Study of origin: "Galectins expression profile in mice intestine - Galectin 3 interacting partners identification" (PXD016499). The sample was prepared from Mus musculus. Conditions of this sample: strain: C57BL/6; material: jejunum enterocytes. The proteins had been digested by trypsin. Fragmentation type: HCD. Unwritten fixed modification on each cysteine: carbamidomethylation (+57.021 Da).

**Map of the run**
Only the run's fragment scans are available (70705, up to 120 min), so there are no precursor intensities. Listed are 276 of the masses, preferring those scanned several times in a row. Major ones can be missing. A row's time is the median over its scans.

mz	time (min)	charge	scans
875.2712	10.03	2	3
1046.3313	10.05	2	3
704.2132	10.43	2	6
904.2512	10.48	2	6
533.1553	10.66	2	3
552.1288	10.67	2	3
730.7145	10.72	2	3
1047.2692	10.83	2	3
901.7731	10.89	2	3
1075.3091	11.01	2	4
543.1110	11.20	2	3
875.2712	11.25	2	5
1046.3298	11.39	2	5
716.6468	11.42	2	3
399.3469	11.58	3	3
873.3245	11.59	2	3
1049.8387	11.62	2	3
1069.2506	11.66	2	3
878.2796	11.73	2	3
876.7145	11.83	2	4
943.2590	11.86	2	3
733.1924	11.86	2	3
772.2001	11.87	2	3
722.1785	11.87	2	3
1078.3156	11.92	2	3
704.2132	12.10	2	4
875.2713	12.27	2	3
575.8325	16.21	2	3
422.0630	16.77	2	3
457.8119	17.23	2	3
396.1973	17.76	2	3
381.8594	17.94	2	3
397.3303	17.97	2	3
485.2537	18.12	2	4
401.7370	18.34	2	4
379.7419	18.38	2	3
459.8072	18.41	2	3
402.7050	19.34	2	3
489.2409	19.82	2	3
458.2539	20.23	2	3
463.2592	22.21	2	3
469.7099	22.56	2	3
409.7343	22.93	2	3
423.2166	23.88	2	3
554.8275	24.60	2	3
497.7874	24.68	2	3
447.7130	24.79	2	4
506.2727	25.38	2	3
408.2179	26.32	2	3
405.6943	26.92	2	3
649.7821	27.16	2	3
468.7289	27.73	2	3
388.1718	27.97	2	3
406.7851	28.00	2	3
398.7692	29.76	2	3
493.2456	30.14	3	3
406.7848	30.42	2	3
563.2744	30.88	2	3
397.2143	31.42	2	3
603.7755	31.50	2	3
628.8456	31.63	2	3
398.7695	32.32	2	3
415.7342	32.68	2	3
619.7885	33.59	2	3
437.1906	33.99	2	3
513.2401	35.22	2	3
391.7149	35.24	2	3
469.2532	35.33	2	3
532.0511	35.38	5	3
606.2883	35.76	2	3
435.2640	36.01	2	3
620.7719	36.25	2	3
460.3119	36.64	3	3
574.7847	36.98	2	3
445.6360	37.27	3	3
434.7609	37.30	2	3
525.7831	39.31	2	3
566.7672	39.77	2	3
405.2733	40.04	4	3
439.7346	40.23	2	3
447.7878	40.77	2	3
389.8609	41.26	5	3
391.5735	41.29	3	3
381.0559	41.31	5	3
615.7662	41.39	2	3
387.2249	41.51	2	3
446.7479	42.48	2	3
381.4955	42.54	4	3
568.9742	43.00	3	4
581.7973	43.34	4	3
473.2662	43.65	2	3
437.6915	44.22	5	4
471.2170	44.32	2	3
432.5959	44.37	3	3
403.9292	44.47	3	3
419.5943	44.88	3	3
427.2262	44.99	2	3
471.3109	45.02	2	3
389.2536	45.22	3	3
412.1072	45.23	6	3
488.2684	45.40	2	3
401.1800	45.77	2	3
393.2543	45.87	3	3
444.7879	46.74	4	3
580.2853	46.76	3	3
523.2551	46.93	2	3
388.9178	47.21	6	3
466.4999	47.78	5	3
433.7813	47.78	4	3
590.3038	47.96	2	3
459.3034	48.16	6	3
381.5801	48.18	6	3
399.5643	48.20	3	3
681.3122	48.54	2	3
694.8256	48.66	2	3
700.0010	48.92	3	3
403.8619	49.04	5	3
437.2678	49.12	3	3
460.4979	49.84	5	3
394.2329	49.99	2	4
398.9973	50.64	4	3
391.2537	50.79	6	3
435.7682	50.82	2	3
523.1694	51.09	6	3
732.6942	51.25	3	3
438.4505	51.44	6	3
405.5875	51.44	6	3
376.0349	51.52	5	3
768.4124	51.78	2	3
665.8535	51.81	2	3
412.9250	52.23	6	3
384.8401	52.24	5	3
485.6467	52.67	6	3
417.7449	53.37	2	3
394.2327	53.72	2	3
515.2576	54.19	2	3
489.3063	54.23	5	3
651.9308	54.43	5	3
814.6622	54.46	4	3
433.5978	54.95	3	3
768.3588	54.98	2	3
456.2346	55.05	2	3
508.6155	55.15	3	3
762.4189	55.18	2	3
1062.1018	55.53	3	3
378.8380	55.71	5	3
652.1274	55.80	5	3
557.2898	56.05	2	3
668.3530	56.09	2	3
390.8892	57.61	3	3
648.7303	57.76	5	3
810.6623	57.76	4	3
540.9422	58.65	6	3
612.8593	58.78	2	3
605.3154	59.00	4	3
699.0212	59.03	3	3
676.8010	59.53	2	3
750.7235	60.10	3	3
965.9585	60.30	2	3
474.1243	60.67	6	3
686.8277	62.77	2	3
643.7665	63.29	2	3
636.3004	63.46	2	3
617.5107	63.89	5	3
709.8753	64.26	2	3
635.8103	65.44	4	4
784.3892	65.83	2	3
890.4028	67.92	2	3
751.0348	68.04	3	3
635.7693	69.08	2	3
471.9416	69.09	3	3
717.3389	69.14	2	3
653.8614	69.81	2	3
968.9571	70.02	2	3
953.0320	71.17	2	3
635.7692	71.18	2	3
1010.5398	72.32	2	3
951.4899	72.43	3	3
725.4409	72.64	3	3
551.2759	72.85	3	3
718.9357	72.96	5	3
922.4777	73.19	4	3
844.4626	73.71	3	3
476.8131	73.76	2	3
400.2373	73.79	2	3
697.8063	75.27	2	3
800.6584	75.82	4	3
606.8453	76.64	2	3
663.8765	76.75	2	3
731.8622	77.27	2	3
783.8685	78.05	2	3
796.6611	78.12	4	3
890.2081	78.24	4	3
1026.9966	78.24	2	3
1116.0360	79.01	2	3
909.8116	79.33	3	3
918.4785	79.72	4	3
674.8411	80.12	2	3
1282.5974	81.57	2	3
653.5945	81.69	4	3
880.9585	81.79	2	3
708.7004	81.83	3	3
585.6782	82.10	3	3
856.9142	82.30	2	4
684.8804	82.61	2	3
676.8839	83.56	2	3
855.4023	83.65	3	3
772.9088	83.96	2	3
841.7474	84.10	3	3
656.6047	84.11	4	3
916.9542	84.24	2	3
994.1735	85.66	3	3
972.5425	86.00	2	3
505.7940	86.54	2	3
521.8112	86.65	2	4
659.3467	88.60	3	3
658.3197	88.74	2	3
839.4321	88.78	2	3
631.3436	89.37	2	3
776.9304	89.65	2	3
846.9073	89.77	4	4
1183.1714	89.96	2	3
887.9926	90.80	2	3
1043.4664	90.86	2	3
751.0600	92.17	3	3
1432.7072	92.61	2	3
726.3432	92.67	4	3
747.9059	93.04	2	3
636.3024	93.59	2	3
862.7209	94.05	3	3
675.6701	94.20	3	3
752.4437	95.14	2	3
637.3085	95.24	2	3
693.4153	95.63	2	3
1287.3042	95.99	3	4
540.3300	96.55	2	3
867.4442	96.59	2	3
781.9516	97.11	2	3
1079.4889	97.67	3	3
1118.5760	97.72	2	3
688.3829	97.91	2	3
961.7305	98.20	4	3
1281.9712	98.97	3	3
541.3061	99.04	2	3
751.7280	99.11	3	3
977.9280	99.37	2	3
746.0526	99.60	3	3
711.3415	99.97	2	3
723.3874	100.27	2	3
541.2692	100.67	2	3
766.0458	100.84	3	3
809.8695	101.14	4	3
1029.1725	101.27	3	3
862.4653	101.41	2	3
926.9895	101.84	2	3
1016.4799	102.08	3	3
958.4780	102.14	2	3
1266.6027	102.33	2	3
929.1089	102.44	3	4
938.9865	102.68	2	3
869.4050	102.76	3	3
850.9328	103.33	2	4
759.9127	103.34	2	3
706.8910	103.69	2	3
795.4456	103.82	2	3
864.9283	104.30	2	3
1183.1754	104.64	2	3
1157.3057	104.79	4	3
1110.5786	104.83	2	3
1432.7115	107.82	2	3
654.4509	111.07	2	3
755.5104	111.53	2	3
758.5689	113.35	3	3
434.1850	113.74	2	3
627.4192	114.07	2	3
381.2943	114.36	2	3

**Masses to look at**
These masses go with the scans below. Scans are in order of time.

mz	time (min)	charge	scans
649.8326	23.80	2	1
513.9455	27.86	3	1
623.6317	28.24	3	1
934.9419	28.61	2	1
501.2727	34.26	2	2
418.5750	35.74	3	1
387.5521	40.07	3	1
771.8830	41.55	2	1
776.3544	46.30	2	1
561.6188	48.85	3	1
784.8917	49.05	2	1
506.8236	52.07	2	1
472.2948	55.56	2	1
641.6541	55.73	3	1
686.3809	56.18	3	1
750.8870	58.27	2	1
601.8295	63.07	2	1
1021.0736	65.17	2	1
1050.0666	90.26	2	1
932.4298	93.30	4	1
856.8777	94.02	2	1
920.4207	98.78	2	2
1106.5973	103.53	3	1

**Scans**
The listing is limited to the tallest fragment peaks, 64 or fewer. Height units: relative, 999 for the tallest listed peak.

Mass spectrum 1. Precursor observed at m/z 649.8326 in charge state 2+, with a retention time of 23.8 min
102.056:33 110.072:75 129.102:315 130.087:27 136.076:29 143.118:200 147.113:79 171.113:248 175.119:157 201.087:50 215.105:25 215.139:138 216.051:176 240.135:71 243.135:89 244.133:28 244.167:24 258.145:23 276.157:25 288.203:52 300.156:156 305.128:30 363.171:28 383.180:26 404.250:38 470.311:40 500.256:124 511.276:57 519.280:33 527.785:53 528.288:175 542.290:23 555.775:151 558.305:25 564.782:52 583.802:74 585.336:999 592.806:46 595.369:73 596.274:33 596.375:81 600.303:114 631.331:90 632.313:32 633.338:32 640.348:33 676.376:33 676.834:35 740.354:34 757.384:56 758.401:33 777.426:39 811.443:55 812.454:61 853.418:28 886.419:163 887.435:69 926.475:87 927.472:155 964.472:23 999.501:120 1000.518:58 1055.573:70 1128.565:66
Sequence: VAEIEH[Oxidation]AEKEK
Probability: 70%
Next best: -
Peak annotations: 129.10 y1-18 | 171.11 b2 | 143.12 a2 | 886.42 y7 | 300.16 b3 | 555.78 y9-18^2 | 500.26 y8^2 | 999.50 y8 | 600.30 y10^2 | 147.11 y1 | 110.07 imm. H | 1128.57 y9 | 757.38 y6 | 564.78 y9^2 | 404.25 y3 | 740.35 y6-17 | 102.06 imm. E | 130.09 y1-17 | 276.16 y2 | 542.29 b5 | 258.15 y2-18

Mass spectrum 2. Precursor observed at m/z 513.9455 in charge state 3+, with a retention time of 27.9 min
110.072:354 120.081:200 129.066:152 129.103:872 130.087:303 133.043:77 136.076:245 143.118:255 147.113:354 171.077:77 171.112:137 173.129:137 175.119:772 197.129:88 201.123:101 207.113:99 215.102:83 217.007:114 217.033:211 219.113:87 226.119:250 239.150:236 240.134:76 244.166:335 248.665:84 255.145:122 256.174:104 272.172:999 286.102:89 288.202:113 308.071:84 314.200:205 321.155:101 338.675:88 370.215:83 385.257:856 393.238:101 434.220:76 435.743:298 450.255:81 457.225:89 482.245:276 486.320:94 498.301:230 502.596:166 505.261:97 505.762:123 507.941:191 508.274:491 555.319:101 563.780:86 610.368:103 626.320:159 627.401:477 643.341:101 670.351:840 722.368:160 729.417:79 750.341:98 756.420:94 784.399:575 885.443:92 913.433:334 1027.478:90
Sequence: VRIEGDNENKLPR
Probability: 99%
Next best: -
Peak annotations: 272.17 y2 | 385.26 y3 | 670.35 b6 | 175.12 y1 | 784.40 b7 | 508.27 p-17^3 | 627.40 y5 | 913.43 b8 | 435.74 y7^2 | 239.15 b2-17 | 498.30 b4 | 314.20 y5^2 | 507.94 p-18^3 | 626.32 b11-17^2 | 255.15 y2-17 | 256.17 b2 | 610.37 y5-17 | 555.32 b5 | 885.44 a8 | 1027.48 b9 | 457.23 b8^2 | 248.67 y4-17^2 | 370.22 y6-17^2

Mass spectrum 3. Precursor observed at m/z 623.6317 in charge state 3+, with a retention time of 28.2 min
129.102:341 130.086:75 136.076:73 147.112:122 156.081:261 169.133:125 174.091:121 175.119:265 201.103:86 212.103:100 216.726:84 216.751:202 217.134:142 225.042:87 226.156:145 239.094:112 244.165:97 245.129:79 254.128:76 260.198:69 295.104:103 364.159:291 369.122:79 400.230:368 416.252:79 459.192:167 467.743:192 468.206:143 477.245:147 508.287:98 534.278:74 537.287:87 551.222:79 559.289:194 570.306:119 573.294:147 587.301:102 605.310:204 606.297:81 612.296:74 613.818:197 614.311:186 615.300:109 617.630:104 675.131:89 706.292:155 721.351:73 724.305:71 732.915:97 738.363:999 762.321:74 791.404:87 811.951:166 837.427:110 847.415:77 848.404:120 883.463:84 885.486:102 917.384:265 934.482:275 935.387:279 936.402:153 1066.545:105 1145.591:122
Sequence: [Acetyl]-WATHGEPNPVNSHPQR
Probability: 40%
Next best: -
Peak annotations: 738.36 y6 | 400.23 y3 | 935.39 b8 | 934.48 y8 | 175.12 y1 | 917.38 b8-18 | 467.74 y8^2 | 459.19 b8-18^2 | 706.29 b6-18 | 573.29 y10^2 | 468.21 b8^2 | 1145.59 y10 | 837.43 y7 | 617.63 p-18^3 | 212.10 internal PN | 537.29 y4 | 201.10 a1 | 721.35 y6-17 | 724.31 b6

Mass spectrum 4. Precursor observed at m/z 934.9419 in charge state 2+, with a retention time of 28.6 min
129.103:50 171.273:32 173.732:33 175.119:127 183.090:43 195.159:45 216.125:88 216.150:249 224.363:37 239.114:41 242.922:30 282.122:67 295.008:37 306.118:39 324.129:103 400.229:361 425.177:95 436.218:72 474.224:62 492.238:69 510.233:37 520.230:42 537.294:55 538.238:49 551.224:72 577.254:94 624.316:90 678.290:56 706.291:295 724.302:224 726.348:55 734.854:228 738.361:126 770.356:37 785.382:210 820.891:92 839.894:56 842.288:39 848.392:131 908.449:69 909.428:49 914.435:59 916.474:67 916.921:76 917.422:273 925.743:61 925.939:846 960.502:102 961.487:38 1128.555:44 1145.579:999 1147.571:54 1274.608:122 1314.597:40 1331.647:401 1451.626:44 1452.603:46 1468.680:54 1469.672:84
Sequence: [Acetyl]-WATHGEPNPVNSHPQR
Probability: 90%
Next best: -
Peak annotations: 1145.58 y10 | 925.94 p-18^2 | 1331.65 y12 | 400.23 y3 | 706.29 b6-18 | 734.85 y13^2 | 724.30 b6 | 785.38 y14^2 | 175.12 y1 | 738.36 y6 | 1274.61 y11 | 324.13 internal HGE | 425.18 internal THGE | 577.25 b5-18 | 820.89 y15^2 | 624.32 y5 | 1469.67 b13 | 282.12 b2-18 | 916.47 y8-18 | 726.35 y13-17^2 | 537.29 y4 | 1468.68 y13 | 538.24 b4 | 1452.60 b13-17 | 1128.56 y10-17 | 1451.63 b13-18 | 520.23 b4-18 | 239.11 internal TH | 1314.60 b12-18 | 306.12 internal HGE-18

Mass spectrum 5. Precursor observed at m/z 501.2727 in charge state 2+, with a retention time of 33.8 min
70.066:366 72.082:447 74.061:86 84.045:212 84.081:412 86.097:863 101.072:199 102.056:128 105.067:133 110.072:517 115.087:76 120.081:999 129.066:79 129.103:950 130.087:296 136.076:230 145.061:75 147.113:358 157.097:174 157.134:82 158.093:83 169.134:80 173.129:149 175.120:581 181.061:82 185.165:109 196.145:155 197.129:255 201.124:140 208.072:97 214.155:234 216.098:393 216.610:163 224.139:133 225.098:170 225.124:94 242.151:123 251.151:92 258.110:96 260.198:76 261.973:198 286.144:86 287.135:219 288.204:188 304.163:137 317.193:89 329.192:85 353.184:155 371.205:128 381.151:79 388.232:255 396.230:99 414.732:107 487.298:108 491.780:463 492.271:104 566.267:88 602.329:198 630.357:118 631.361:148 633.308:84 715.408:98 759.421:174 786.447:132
Sequence: SQALDGAAIR
Probability: 99%
Next best: -
Peak annotations: 86.10 imm. L/I | 175.12 y1 | 216.10 b2 | 287.14 b3 | 84.05 imm. Q-17 | 101.07 imm. Q | 602.33 y6 | 288.20 y2 | 786.45 y8 | 487.30 y5 | 492.27 p-18^2 | 715.41 y7 | 158.09 y1-17

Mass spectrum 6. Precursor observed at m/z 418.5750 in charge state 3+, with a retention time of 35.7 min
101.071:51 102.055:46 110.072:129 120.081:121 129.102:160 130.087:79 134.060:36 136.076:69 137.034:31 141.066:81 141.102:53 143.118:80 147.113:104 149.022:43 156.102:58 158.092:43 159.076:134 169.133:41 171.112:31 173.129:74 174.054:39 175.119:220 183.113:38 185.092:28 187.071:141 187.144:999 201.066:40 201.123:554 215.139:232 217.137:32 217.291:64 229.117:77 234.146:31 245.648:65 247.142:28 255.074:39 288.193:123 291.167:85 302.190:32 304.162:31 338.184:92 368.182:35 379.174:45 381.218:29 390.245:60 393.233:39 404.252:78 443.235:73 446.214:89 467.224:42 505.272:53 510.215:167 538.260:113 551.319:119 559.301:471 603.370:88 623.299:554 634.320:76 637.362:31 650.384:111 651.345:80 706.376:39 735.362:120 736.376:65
Sequence: HRVPLLAEYR
Probability: 99%
Next best: -
Peak annotations: 175.12 y1 | 110.07 imm. H | 538.26 y4 | 338.18 y2 | 603.37 b5 | 651.35 y5 | 634.32 y5-17 | 136.08 imm. Y | 245.65 b4^2 | 102.06 imm. E | 158.09 y1-17 | 467.22 y3 | 393.23 b3 | 302.19 b5^2
Looks chimeric with: GEVFIGSK/2 at m/z 418.73, with 147.11 y1 | 187.07 b2 | 234.15 y2 | 291.17 y3 | 404.25 y4 | 551.32 y5 | 650.38 y6

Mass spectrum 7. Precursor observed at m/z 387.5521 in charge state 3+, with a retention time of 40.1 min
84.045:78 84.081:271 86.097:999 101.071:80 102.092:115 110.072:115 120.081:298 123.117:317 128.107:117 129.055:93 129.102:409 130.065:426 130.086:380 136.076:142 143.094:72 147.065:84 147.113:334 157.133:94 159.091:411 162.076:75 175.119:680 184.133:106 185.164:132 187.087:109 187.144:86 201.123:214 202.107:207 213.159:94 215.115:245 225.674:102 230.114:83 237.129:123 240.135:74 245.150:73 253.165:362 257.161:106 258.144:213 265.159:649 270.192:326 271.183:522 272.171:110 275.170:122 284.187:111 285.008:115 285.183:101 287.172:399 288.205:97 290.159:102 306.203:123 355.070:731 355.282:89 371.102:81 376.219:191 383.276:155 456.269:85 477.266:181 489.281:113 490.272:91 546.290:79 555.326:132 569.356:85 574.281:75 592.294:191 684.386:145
Sequence: LRIWDTTQK
Probability: 99%
Next best: -
Peak annotations: 86.10 imm. L/I | 159.09 imm. W | 129.10 y1-18 | 130.09 y1-17 | 253.17 b2-17 | 147.11 y1 | 270.19 b2 | 84.08 imm. K-17 | 258.14 y2-17 | 592.29 y5 | 376.22 y3 | 477.27 y4 | 383.28 b3 | 684.39 b5 | 275.17 y2 | 257.16 y2-18 | 285.18 b4^2 | 355.28 a3 | 569.36 b4 | 456.27 internal RIW | 101.07 imm. Q | 84.05 imm. Q-17 | 574.28 y5-18

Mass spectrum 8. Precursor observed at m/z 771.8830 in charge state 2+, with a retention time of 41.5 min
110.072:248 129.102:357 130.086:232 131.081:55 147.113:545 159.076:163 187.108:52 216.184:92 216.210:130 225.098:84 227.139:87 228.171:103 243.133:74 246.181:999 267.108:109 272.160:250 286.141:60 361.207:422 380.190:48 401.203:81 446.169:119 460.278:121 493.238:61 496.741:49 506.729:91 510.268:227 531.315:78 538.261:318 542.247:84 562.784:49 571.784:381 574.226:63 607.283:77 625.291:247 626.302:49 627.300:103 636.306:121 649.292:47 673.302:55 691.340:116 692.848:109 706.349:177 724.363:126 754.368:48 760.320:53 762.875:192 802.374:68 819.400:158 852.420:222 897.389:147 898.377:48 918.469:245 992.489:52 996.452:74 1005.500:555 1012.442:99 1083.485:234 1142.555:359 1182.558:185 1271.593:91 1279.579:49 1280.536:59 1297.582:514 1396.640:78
Sequence: SALEHSVQCAVDVK
Probability: 99%
Next best: -
Peak annotations: 246.18 y2 | 1005.50 y9 | 147.11 y1 | 1297.58 b12 | 361.21 y3 | 571.78 y10^2 | 1142.56 y10 | 129.10 y1-18 | 538.26 b5 | 272.16 b3 | 110.07 imm. H | 625.29 b6 | 918.47 y8 | 1083.49 b10 | 130.09 y1-17 | 510.27 a5 | 852.42 b8 | 762.88 p-18^2 | 1182.56 b11 | 706.35 b7-18 | 159.08 b2 | 819.40 y7 | 724.36 b7 | 460.28 y4 | 636.31 y11^2 | 446.17 internal CAVD | 691.34 y6 | 267.11 internal EH | 692.85 y12^2 | 228.17 y2-18 | 627.30 y11-18^2 | 1012.44 b9 | 1271.59 y11 | 506.73 b9^2 | 225.10 internal HS | 542.25 b10^2 | 401.20 b4 | 531.32 y5 | 1396.64 b13 | 607.28 b6-18 | 243.13 internal LE | 802.37 y7-17 | 286.14 internal AVD | 131.08 a2 | 187.11 internal SV | 562.78 y10-18^2 | 1279.58 b12-18 | 380.19 internal LEH | 649.29 b12^2

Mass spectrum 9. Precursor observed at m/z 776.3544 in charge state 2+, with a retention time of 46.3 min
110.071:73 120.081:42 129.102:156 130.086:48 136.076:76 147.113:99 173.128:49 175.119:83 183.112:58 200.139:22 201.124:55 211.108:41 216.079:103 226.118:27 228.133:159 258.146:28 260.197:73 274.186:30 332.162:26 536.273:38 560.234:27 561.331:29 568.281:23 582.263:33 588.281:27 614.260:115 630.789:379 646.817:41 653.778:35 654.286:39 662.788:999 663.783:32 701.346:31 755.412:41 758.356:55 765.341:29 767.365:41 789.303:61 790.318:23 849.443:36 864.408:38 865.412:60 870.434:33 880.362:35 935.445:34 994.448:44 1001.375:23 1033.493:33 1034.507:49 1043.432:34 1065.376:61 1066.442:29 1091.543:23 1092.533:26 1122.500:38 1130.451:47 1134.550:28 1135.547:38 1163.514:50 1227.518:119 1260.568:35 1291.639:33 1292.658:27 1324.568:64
Sequence: LNPPSYDNDM[Oxidation]ELK
Probability: 99%
Next best: -
Peak annotations: 662.79 y11^2 | 630.79 y11-64^2 | 228.13 b2 | 129.10 y1-18 | 1227.52 y10 | 614.26 y10^2 | 147.11 y1 | 136.08 imm. Y | 260.20 y2 | 1324.57 y11 | 1163.51 y10-64 | 130.09 y1-17 | 211.11 b2-17 | 654.29 y11-18^2 isotope | 536.27 y4 | 653.78 y11-18^2 | 1260.57 y11-64 | 880.36 y7 | 1043.43 y8 | 582.26 y10-64^2 | 701.35 y6-64 | 765.34 y6 | 560.23 internal PPSYD | 200.14 a2

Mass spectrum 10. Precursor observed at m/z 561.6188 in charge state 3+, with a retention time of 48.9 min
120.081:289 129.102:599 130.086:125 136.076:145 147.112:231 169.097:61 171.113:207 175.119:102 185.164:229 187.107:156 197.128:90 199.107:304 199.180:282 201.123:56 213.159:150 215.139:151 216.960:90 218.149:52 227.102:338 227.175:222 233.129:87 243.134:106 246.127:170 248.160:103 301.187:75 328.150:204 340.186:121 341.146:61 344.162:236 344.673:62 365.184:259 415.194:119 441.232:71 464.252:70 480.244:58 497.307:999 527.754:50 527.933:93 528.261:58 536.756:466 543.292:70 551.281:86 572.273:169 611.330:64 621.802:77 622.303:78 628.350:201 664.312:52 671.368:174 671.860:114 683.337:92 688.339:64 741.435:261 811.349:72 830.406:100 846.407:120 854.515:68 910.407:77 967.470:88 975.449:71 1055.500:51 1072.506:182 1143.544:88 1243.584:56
Sequence: TPEIVAPESAHAAFDK
Probability: 99%
Next best: -
Peak annotations: 129.10 y1-18 | 536.76 y10^2 | 199.11 b2 | 120.08 imm. F | 147.11 y1 | 171.11 a2 | 328.15 b3 | 1072.51 y10 | 572.27 y11^2 | 130.09 y1-17 | 340.19 internal PEI | 846.41 y8 | 415.19 y8-17^2 | 527.93 y15^3 | 1143.54 y11 | 551.28 y5 | 622.30 y12^2 isotope | 621.80 y12^2 | 975.45 y9 | 441.23 b4 | 688.34 y6 | 344.67 y6^2 | 480.24 y4 | 527.75 y10-18^2

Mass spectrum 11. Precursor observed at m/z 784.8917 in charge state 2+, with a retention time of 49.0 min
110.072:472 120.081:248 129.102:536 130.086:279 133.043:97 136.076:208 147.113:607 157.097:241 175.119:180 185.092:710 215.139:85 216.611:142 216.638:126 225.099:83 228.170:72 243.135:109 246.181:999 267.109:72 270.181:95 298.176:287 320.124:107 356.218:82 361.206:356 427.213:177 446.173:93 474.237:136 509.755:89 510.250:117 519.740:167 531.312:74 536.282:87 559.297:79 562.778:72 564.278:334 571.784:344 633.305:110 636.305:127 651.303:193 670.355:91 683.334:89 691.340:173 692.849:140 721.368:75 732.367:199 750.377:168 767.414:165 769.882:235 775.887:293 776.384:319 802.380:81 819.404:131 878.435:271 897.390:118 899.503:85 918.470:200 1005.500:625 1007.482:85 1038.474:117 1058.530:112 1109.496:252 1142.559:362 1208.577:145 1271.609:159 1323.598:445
Compared with scan 8, the neutral mass is about 26.02 Da heavier. Shared peaks include scan 8's y7, y8, y9, y10, y10^2, y11, y11^2 and y12^2. Moved by the same mass: scan 8's b2 to 185.09, b3 to 298.18, b4 to 427.21, b5 to 564.28, b6 to 651.30.
Sequence: [Delta:H(2)C(2)]-SALEHSVQCAVDVK
Probability: 80%
Next best: -
Peak annotations: 246.18 y2 | 185.09 b2 | 1005.50 y9 | 147.11 y1 | 129.10 y1-18 | 110.07 imm. H | 1323.60 b12 | 1142.56 y10 | 361.21 y3 | 571.78 y10^2 | 564.28 b5 | 776.38 p-17^2 | 775.89 p-18^2 | 298.18 b3 | 130.09 y1-17 | 878.44 b8 | 1109.50 b10 | 157.10 a2 | 918.47 y8 | 732.37 b7-18 | 651.30 b6 | 427.21 b4 | 691.34 y6 | 750.38 b7 | 519.74 b9^2 | 1271.61 y11 | 1208.58 b11 | 692.85 y12^2 | 819.40 y7 | 636.31 y11^2 | 1038.47 b9 | 633.31 b6-18 | 243.14 internal LE | 133.04 imm. C(cam) | 270.18 a3 | 446.17 internal CAVD | 536.28 a5 | 215.14 internal LE-28 | 225.10 internal HS | 802.38 y7-17 | 531.31 y5 | 562.78 y10-18^2 | 267.11 internal EH | 228.17 y2-18

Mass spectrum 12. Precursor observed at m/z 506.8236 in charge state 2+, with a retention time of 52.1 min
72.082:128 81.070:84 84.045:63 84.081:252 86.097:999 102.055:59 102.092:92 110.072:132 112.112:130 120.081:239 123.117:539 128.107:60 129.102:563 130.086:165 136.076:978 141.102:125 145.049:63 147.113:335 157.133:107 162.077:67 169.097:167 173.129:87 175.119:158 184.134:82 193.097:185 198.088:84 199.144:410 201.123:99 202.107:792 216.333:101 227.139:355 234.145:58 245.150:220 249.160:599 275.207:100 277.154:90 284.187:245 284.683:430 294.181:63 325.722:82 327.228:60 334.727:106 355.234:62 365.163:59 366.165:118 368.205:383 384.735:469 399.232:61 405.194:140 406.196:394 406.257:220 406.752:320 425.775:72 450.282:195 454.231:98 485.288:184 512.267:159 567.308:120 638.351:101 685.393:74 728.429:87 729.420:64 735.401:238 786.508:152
Sequence: none found

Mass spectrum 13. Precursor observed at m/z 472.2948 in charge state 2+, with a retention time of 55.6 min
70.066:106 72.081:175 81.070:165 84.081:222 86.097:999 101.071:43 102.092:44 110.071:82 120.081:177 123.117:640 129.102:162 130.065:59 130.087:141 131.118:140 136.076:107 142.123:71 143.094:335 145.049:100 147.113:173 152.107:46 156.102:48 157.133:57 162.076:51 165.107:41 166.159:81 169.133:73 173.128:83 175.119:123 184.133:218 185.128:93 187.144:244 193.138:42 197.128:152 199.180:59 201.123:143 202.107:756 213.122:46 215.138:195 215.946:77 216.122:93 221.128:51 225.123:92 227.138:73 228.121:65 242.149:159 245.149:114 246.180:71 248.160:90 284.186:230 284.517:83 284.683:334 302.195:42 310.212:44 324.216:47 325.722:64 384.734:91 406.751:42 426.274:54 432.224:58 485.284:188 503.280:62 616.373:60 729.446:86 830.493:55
Sequence: LTLLQEVK
Probability: 99%
Next best: -
Peak annotations: 86.10 imm. L/I | 187.14 a2 | 84.08 imm. K-17 | 215.14 b2 | 72.08 imm. V | 147.11 y1 | 129.10 y1-18 | 197.13 b2-18 | 130.09 y1-17 | 729.45 y6 | 246.18 y2 | 503.28 y4 | 830.49 y7 | 310.21 b3-18 | 101.07 imm. Q

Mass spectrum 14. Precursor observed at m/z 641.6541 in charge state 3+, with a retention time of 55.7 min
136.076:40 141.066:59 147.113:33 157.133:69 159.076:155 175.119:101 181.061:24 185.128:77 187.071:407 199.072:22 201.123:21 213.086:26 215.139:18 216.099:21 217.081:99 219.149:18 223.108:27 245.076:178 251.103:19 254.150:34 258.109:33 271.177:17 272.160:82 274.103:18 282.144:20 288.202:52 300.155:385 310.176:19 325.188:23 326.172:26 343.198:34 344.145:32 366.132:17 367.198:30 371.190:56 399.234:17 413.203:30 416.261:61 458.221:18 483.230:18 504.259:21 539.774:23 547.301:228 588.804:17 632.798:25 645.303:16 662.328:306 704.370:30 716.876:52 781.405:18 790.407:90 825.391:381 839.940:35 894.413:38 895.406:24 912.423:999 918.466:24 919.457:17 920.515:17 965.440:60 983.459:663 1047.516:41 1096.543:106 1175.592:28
Sequence: DEVFGTVKEDVSLHGYK
Probability: 90%
Next best: -
Peak annotations: 245.08 b2 | 217.08 a2 | 790.41 y14^2 | 716.88 y13^2 | 1047.52 y9 | 136.08 imm. Y | 839.94 y15^2 | 147.11 y1 | 344.15 b3 | 704.37 y6 | 367.20 y3 | 1175.59 y10 | 918.47 y8 | 504.26 y4 | 310.18 y2 | 781.41 y14-18^2 | 645.30 b12-17^2
Looks chimeric with: GELASYDMQLR/2 at m/z 641.81, with 175.12 y1 | 187.07 b2 | 288.20 y2 | 300.16 b3 | 371.19 b4 | 416.26 y3 | 458.22 b5 | 547.30 y4 | 662.33 y5 | 825.39 y6 | 912.42 y7 | 983.46 y8 | 1096.54 y9

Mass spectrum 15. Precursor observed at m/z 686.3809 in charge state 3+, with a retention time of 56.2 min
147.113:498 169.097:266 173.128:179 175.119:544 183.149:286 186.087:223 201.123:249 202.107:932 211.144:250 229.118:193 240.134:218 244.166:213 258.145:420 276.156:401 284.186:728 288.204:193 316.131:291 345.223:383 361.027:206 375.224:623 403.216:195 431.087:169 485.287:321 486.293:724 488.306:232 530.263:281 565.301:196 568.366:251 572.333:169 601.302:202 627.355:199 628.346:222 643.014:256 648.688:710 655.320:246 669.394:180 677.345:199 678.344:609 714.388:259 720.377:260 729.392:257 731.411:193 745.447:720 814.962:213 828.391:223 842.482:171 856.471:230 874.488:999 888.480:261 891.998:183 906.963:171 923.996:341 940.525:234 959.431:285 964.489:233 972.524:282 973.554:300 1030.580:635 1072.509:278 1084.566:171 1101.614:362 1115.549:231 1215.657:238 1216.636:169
Sequence: IPAM[Oxidation]TIAKNAGVEGSLIVEK
Probability: 99%
Next best: -
Peak annotations: 874.49 y8 | 745.45 y7 | 648.69 y19^3 | 1030.58 y10 | 375.22 y3 | 147.11 y1 | 258.15 y2-18 | 276.16 y2 | 1101.61 y11 | 924.00 y18^2 | 973.55 y9 | 316.13 internal PAM[Oxidation] | 183.15 a2 | 972.52 y19^2 | 530.26 b5 | 169.10 internal PA | 888.48 y17^2 | 714.39 b7 | 211.14 b2 | 201.12 internal SL | 1215.66 y12 | 940.53 y19-64^2 | 488.31 y4 | 856.47 y8-18 | 186.09 internal NA | 814.96 y16^2 | 601.30 internal PAM[Oxidation]TIA | 229.12 internal VE | 892.00 y18-64^2 | 173.13 internal SL-28 | 842.48 b8 | 1084.57 b11

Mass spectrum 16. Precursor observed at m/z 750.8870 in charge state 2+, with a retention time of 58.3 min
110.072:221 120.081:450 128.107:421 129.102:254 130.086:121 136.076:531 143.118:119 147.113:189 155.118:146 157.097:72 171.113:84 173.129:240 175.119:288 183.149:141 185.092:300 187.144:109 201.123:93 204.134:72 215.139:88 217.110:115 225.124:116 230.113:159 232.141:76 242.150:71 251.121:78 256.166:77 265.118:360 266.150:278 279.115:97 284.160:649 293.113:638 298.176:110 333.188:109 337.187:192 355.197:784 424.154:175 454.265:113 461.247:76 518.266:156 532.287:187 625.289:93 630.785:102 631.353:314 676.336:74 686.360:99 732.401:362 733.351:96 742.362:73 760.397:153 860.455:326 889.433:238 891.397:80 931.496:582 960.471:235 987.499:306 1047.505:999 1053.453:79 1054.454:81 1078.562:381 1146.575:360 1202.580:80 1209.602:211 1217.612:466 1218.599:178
Sequence: [Acetyl]-LQAVSAEEVAQTGR
Probability: 80%
Next best: -
Peak annotations: 1047.51 y10 | 355.20 b3 | 284.16 b2 | 1217.61 y12 | 128.11 a1 | 1146.58 y11 | 631.35 y6 | 175.12 y1 | 266.15 b2-18 | 889.43 y8 | 960.47 y9 | 337.19 b3-18 | 532.29 y5 | 230.11 internal QT | 760.40 y7 | 143.12 internal AV-28 | 454.27 b4 | 333.19 y3 | 171.11 internal AV | 256.17 a2 | 232.14 y2 | 461.25 y4

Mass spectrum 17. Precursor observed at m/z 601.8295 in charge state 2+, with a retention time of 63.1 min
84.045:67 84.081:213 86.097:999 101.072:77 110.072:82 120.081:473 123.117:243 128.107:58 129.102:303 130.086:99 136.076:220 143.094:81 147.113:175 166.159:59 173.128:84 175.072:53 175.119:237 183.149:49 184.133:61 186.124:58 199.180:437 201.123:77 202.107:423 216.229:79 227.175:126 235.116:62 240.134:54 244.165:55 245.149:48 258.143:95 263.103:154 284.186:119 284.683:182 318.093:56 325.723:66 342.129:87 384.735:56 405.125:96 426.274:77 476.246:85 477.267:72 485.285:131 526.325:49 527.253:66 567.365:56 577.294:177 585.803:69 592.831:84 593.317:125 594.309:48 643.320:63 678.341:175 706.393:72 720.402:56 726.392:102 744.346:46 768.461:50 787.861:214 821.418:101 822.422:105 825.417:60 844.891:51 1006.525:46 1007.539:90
Sequence: no peptide assigned

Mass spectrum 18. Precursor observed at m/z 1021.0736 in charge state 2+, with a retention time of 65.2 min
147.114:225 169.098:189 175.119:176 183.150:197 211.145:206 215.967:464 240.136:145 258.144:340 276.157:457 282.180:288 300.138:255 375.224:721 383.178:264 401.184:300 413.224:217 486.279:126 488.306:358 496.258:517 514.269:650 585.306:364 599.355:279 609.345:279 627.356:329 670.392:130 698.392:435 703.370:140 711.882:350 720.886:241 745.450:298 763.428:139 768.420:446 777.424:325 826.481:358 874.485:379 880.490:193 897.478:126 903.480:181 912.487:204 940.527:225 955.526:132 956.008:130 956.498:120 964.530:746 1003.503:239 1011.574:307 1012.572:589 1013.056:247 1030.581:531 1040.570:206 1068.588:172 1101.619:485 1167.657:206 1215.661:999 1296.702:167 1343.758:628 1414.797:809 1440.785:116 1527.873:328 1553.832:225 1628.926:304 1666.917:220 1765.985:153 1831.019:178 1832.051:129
Compared with scan 15, the neutral mass is about 15.99 Da lighter. The peaks in common include scan 15's y2, y3, y4, y7, y8, y10, y11 and y12. Moved by the same mass, divided by the ion's charge: that scan's b5 to 514.27, b7 to 698.39, b8 to 826.48, b11 to 1068.59, y17^2 to 880.49.
Sequence: IPAMTIAKNAGVEGSLIVEK
Probability: 99%
Next best: -
Peak annotations: 1215.66 y12 | 1414.80 y14 | 964.53 y19^2 | 375.22 y3 | 514.27 b5 | 1343.76 y13 | 1012.57 p-17^2 | 1030.58 y10 | 496.26 b5-18 | 1101.62 y11 | 276.16 y2 | 768.42 b16-18^2 | 698.39 b7 | 874.49 y8 | 585.31 internal PAMTIA | 826.48 b8 | 488.31 y4 | 711.88 b15-18^2 | 258.14 y2-18 | 627.36 b6 | 1527.87 y15 | 777.42 b16^2 | 1011.57 b10 | 1628.93 y16 | 401.18 internal PAMT | 745.45 y7 | 282.18 b3 | 609.35 b6-18 | 300.14 internal PAM | 720.89 b15^2 | 1553.83 b16 | 147.11 y1 | 940.53 b9 | 1666.92 b17 | 413.22 b4 | 1167.66 b12 | 211.15 b2 | 183.15 a2 | 880.49 y17^2 | 169.10 internal PA | 1831.02 y18 | 1068.59 b11 | 1296.70 b13 | 1765.99 b18 | 955.53 y19-18^2 | 956.01 y19-17^2 | 486.28 a5

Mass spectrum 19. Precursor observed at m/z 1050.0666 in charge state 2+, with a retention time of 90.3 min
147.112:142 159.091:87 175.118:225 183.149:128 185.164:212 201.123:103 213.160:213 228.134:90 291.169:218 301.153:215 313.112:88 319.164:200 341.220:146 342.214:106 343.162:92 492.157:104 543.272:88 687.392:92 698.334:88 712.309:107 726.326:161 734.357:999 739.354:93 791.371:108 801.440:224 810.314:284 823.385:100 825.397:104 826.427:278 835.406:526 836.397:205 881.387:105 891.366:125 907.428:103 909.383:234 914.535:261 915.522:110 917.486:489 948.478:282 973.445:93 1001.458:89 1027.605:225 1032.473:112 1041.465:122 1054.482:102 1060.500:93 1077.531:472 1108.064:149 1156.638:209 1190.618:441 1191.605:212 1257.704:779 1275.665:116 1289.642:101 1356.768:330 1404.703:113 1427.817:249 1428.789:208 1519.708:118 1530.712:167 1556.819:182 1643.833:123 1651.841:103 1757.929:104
Sequence: IVENSEAVTEILNNAELLK
Probability: 99%
Next best: -
Peak annotations: 1257.70 y11 | 1356.77 y12 | 914.54 y8 | 1427.82 y13 | 1027.61 y9 | 801.44 y7 | 213.16 b2 | 185.16 a2 | 1156.64 y10 | 726.33 b7-17 | 341.22 internal ILN | 147.11 y1 | 825.40 b8-17 | 1757.93 y16 | 343.16 internal VEN | 687.39 y6 | 543.27 b5

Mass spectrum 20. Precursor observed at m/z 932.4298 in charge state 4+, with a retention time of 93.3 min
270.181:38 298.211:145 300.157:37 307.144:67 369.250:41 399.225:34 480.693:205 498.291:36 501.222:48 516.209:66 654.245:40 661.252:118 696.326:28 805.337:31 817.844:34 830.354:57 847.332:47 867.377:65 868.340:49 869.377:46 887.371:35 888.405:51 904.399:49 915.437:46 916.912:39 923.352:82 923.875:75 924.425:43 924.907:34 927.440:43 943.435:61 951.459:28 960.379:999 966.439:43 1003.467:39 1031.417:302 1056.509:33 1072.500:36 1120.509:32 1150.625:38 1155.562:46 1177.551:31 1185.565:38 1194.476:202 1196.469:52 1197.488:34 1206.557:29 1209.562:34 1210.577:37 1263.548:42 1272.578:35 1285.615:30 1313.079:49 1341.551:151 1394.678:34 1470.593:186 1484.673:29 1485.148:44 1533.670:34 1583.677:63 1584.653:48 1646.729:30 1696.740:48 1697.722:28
Sequence: VVVAENFDDIVNEEDKDVLIEFYAP[Oxidation]WCGHCK
Probability: 55%
Next best: VVVAENFDDIVNEEDKDVLIEFYAPW[Oxidation]CGHCK - 35%
Peak annotations, assuming the first: 960.38 y7 | 1031.42 y8 | 480.69 y7^2 | 1194.48 y9 | 1470.59 y11 | 1341.55 y10 | 298.21 b3 | 661.25 y5 | 307.14 y2 | 516.21 y8^2 | 1583.68 y12 | 1313.08 y21^2 | 1696.74 y13 | 501.22 y4 | 847.33 y6 | 966.44 b17^2 | 1263.55 y20^2 | 369.25 b4 | 654.25 internal P[Oxidation]WCGH | 270.18 internal VVA | 300.16 internal VAE | 498.29 b5 | 399.23 internal VVAE | 1484.67 y24^2

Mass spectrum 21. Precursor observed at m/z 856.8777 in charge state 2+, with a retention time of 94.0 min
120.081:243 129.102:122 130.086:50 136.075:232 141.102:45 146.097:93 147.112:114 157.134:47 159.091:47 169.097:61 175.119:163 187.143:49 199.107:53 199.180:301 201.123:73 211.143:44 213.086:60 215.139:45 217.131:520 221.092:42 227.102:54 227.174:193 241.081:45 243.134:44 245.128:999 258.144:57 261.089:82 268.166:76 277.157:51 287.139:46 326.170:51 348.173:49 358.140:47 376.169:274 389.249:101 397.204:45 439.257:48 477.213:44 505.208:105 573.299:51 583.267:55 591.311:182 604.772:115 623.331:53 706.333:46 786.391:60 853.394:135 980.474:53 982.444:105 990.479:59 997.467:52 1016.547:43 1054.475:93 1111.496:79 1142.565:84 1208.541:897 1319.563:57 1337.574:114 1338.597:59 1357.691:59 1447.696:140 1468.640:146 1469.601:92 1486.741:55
Sequence: [Delta:H(2)C(2)]-FAMEPEEFDSDTLR
Probability: 85%
Next best: -
Peak annotations: 245.13 b2 | 1208.54 y10 | 217.13 a2 | 376.17 b3 | 120.08 imm. F | 591.31 y5 | 175.12 y1 | 1468.64 y12 | 853.39 y7 | 604.77 y10^2 | 1337.57 y11 | 505.21 b4 | 982.44 y8 | 389.25 y3 | 146.10 a1 | 261.09 internal ME | 1111.50 y9 | 1319.56 y11-18 | 227.10 internal EP | 199.11 internal EP-28 | 573.30 y5-18 | 348.17 a3 | 187.14 internal TL-28 | 358.14 internal MEP | 706.33 y6 | 215.14 internal TL | 477.21 a4

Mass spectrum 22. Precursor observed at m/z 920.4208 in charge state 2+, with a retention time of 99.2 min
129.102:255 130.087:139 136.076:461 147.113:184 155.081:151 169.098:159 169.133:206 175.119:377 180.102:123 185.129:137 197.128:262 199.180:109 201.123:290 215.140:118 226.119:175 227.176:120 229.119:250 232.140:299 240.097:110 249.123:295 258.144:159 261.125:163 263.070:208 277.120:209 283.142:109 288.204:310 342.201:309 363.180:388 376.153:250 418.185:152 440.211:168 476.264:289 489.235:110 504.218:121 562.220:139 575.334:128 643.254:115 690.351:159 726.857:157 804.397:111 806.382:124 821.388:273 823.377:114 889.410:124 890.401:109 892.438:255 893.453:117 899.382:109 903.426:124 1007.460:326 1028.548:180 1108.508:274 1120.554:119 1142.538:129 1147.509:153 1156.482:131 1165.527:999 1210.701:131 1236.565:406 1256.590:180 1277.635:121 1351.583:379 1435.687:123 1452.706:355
Sequence: LDLM[Oxidation]DAGTDAMDVLMGR
Probability: 99%
Next best: -
Peak annotations: 1165.53 y11 | 1236.57 y12 | 363.18 y3 | 1351.58 y13 | 175.12 y1 | 1007.46 y9 | 342.20 b3 | 232.14 y2 | 201.12 a2 | 476.26 y4 | 1108.51 y10 | 821.39 y7 | 892.44 y8 | 229.12 b2 | 376.15 internal DLM[Oxidation] | 263.07 internal M[Oxidation]D | 261.13 internal LM[Oxidation] | 690.35 y6 | 1147.51 y11-18 | 575.33 y5 | 489.24 b4

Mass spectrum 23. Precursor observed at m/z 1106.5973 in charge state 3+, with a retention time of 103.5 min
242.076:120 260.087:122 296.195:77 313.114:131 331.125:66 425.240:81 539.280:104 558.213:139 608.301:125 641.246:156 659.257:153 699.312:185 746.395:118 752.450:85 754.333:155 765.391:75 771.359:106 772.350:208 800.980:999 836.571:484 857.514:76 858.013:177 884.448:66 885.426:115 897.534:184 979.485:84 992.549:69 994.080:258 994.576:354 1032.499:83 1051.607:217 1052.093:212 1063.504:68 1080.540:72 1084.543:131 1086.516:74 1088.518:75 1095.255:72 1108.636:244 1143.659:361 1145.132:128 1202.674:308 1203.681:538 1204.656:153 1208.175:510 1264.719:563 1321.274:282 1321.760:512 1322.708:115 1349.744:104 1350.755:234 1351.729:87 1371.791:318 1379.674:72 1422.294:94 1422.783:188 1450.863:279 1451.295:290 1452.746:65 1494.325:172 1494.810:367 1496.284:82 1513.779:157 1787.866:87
Sequence: DGSASGTTLLEALDCILPPTRPTDKPLRLPL
Probability: 90%
Next best: -
Peak annotations: 800.98 y14^2 | 1264.72 y22^2 | 1208.18 y21^2 | 836.57 y7 | 1143.66 y20^2 | 994.58 y17^2 isotope | 1371.79 y24^2 | 1321.27 y23^2 | 994.08 y17^2 | 1051.61 y18^2 | 772.35 b9-18 | 1494.33 y27^2 | 659.26 b8-18 | 558.21 b7-18 | 313.11 b4-18 | 260.09 b3 | 242.08 b3-18 | 885.43 b10-18 | 539.28 internal PTDKP | 1422.29 y25^2 | 752.45 y13^2 | 1032.50 b11 | 857.51 y15^2 | 331.13 b4

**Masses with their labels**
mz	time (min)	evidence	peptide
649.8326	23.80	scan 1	VAEIEH[Oxidation]AEKEK (uncertain)
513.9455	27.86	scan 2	VRIEGDNENKLPR
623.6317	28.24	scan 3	[Acetyl]-WATHGEPNPVNSHPQR (only a guess)
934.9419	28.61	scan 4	[Acetyl]-WATHGEPNPVNSHPQR
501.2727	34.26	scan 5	SQALDGAAIR
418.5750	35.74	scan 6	HRVPLLAEYR
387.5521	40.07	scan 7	LRIWDTTQK
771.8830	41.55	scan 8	SALEHSVQCAVDVK
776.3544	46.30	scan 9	LNPPSYDNDM[Oxidation]ELK
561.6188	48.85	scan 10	TPEIVAPESAHAAFDK
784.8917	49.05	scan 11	[Delta:H(2)C(2)]-SALEHSVQCAVDVK (uncertain)
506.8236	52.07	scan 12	not assigned
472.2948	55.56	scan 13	LTLLQEVK
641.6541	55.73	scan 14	DEVFGTVKEDVSLHGYK
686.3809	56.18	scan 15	IPAM[Oxidation]TIAKNAGVEGSLIVEK
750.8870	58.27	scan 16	[Acetyl]-LQAVSAEEVAQTGR (uncertain)
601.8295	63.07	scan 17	not assigned
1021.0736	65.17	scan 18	IPAMTIAKNAGVEGSLIVEK
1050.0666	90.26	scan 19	IVENSEAVTEILNNAELLK
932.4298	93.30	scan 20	VVVAENFDDIVNEEDKDVLIEFYAP[Oxidation]WCGHCK (site uncertain)
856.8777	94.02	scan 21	[Delta:H(2)C(2)]-FAMEPEEFDSDTLR
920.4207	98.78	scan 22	LDLM[Oxidation]DAGTDAMDVLMGR
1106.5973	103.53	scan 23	DGSASGTTLLEALDCILPPTRPTDKPLRLPL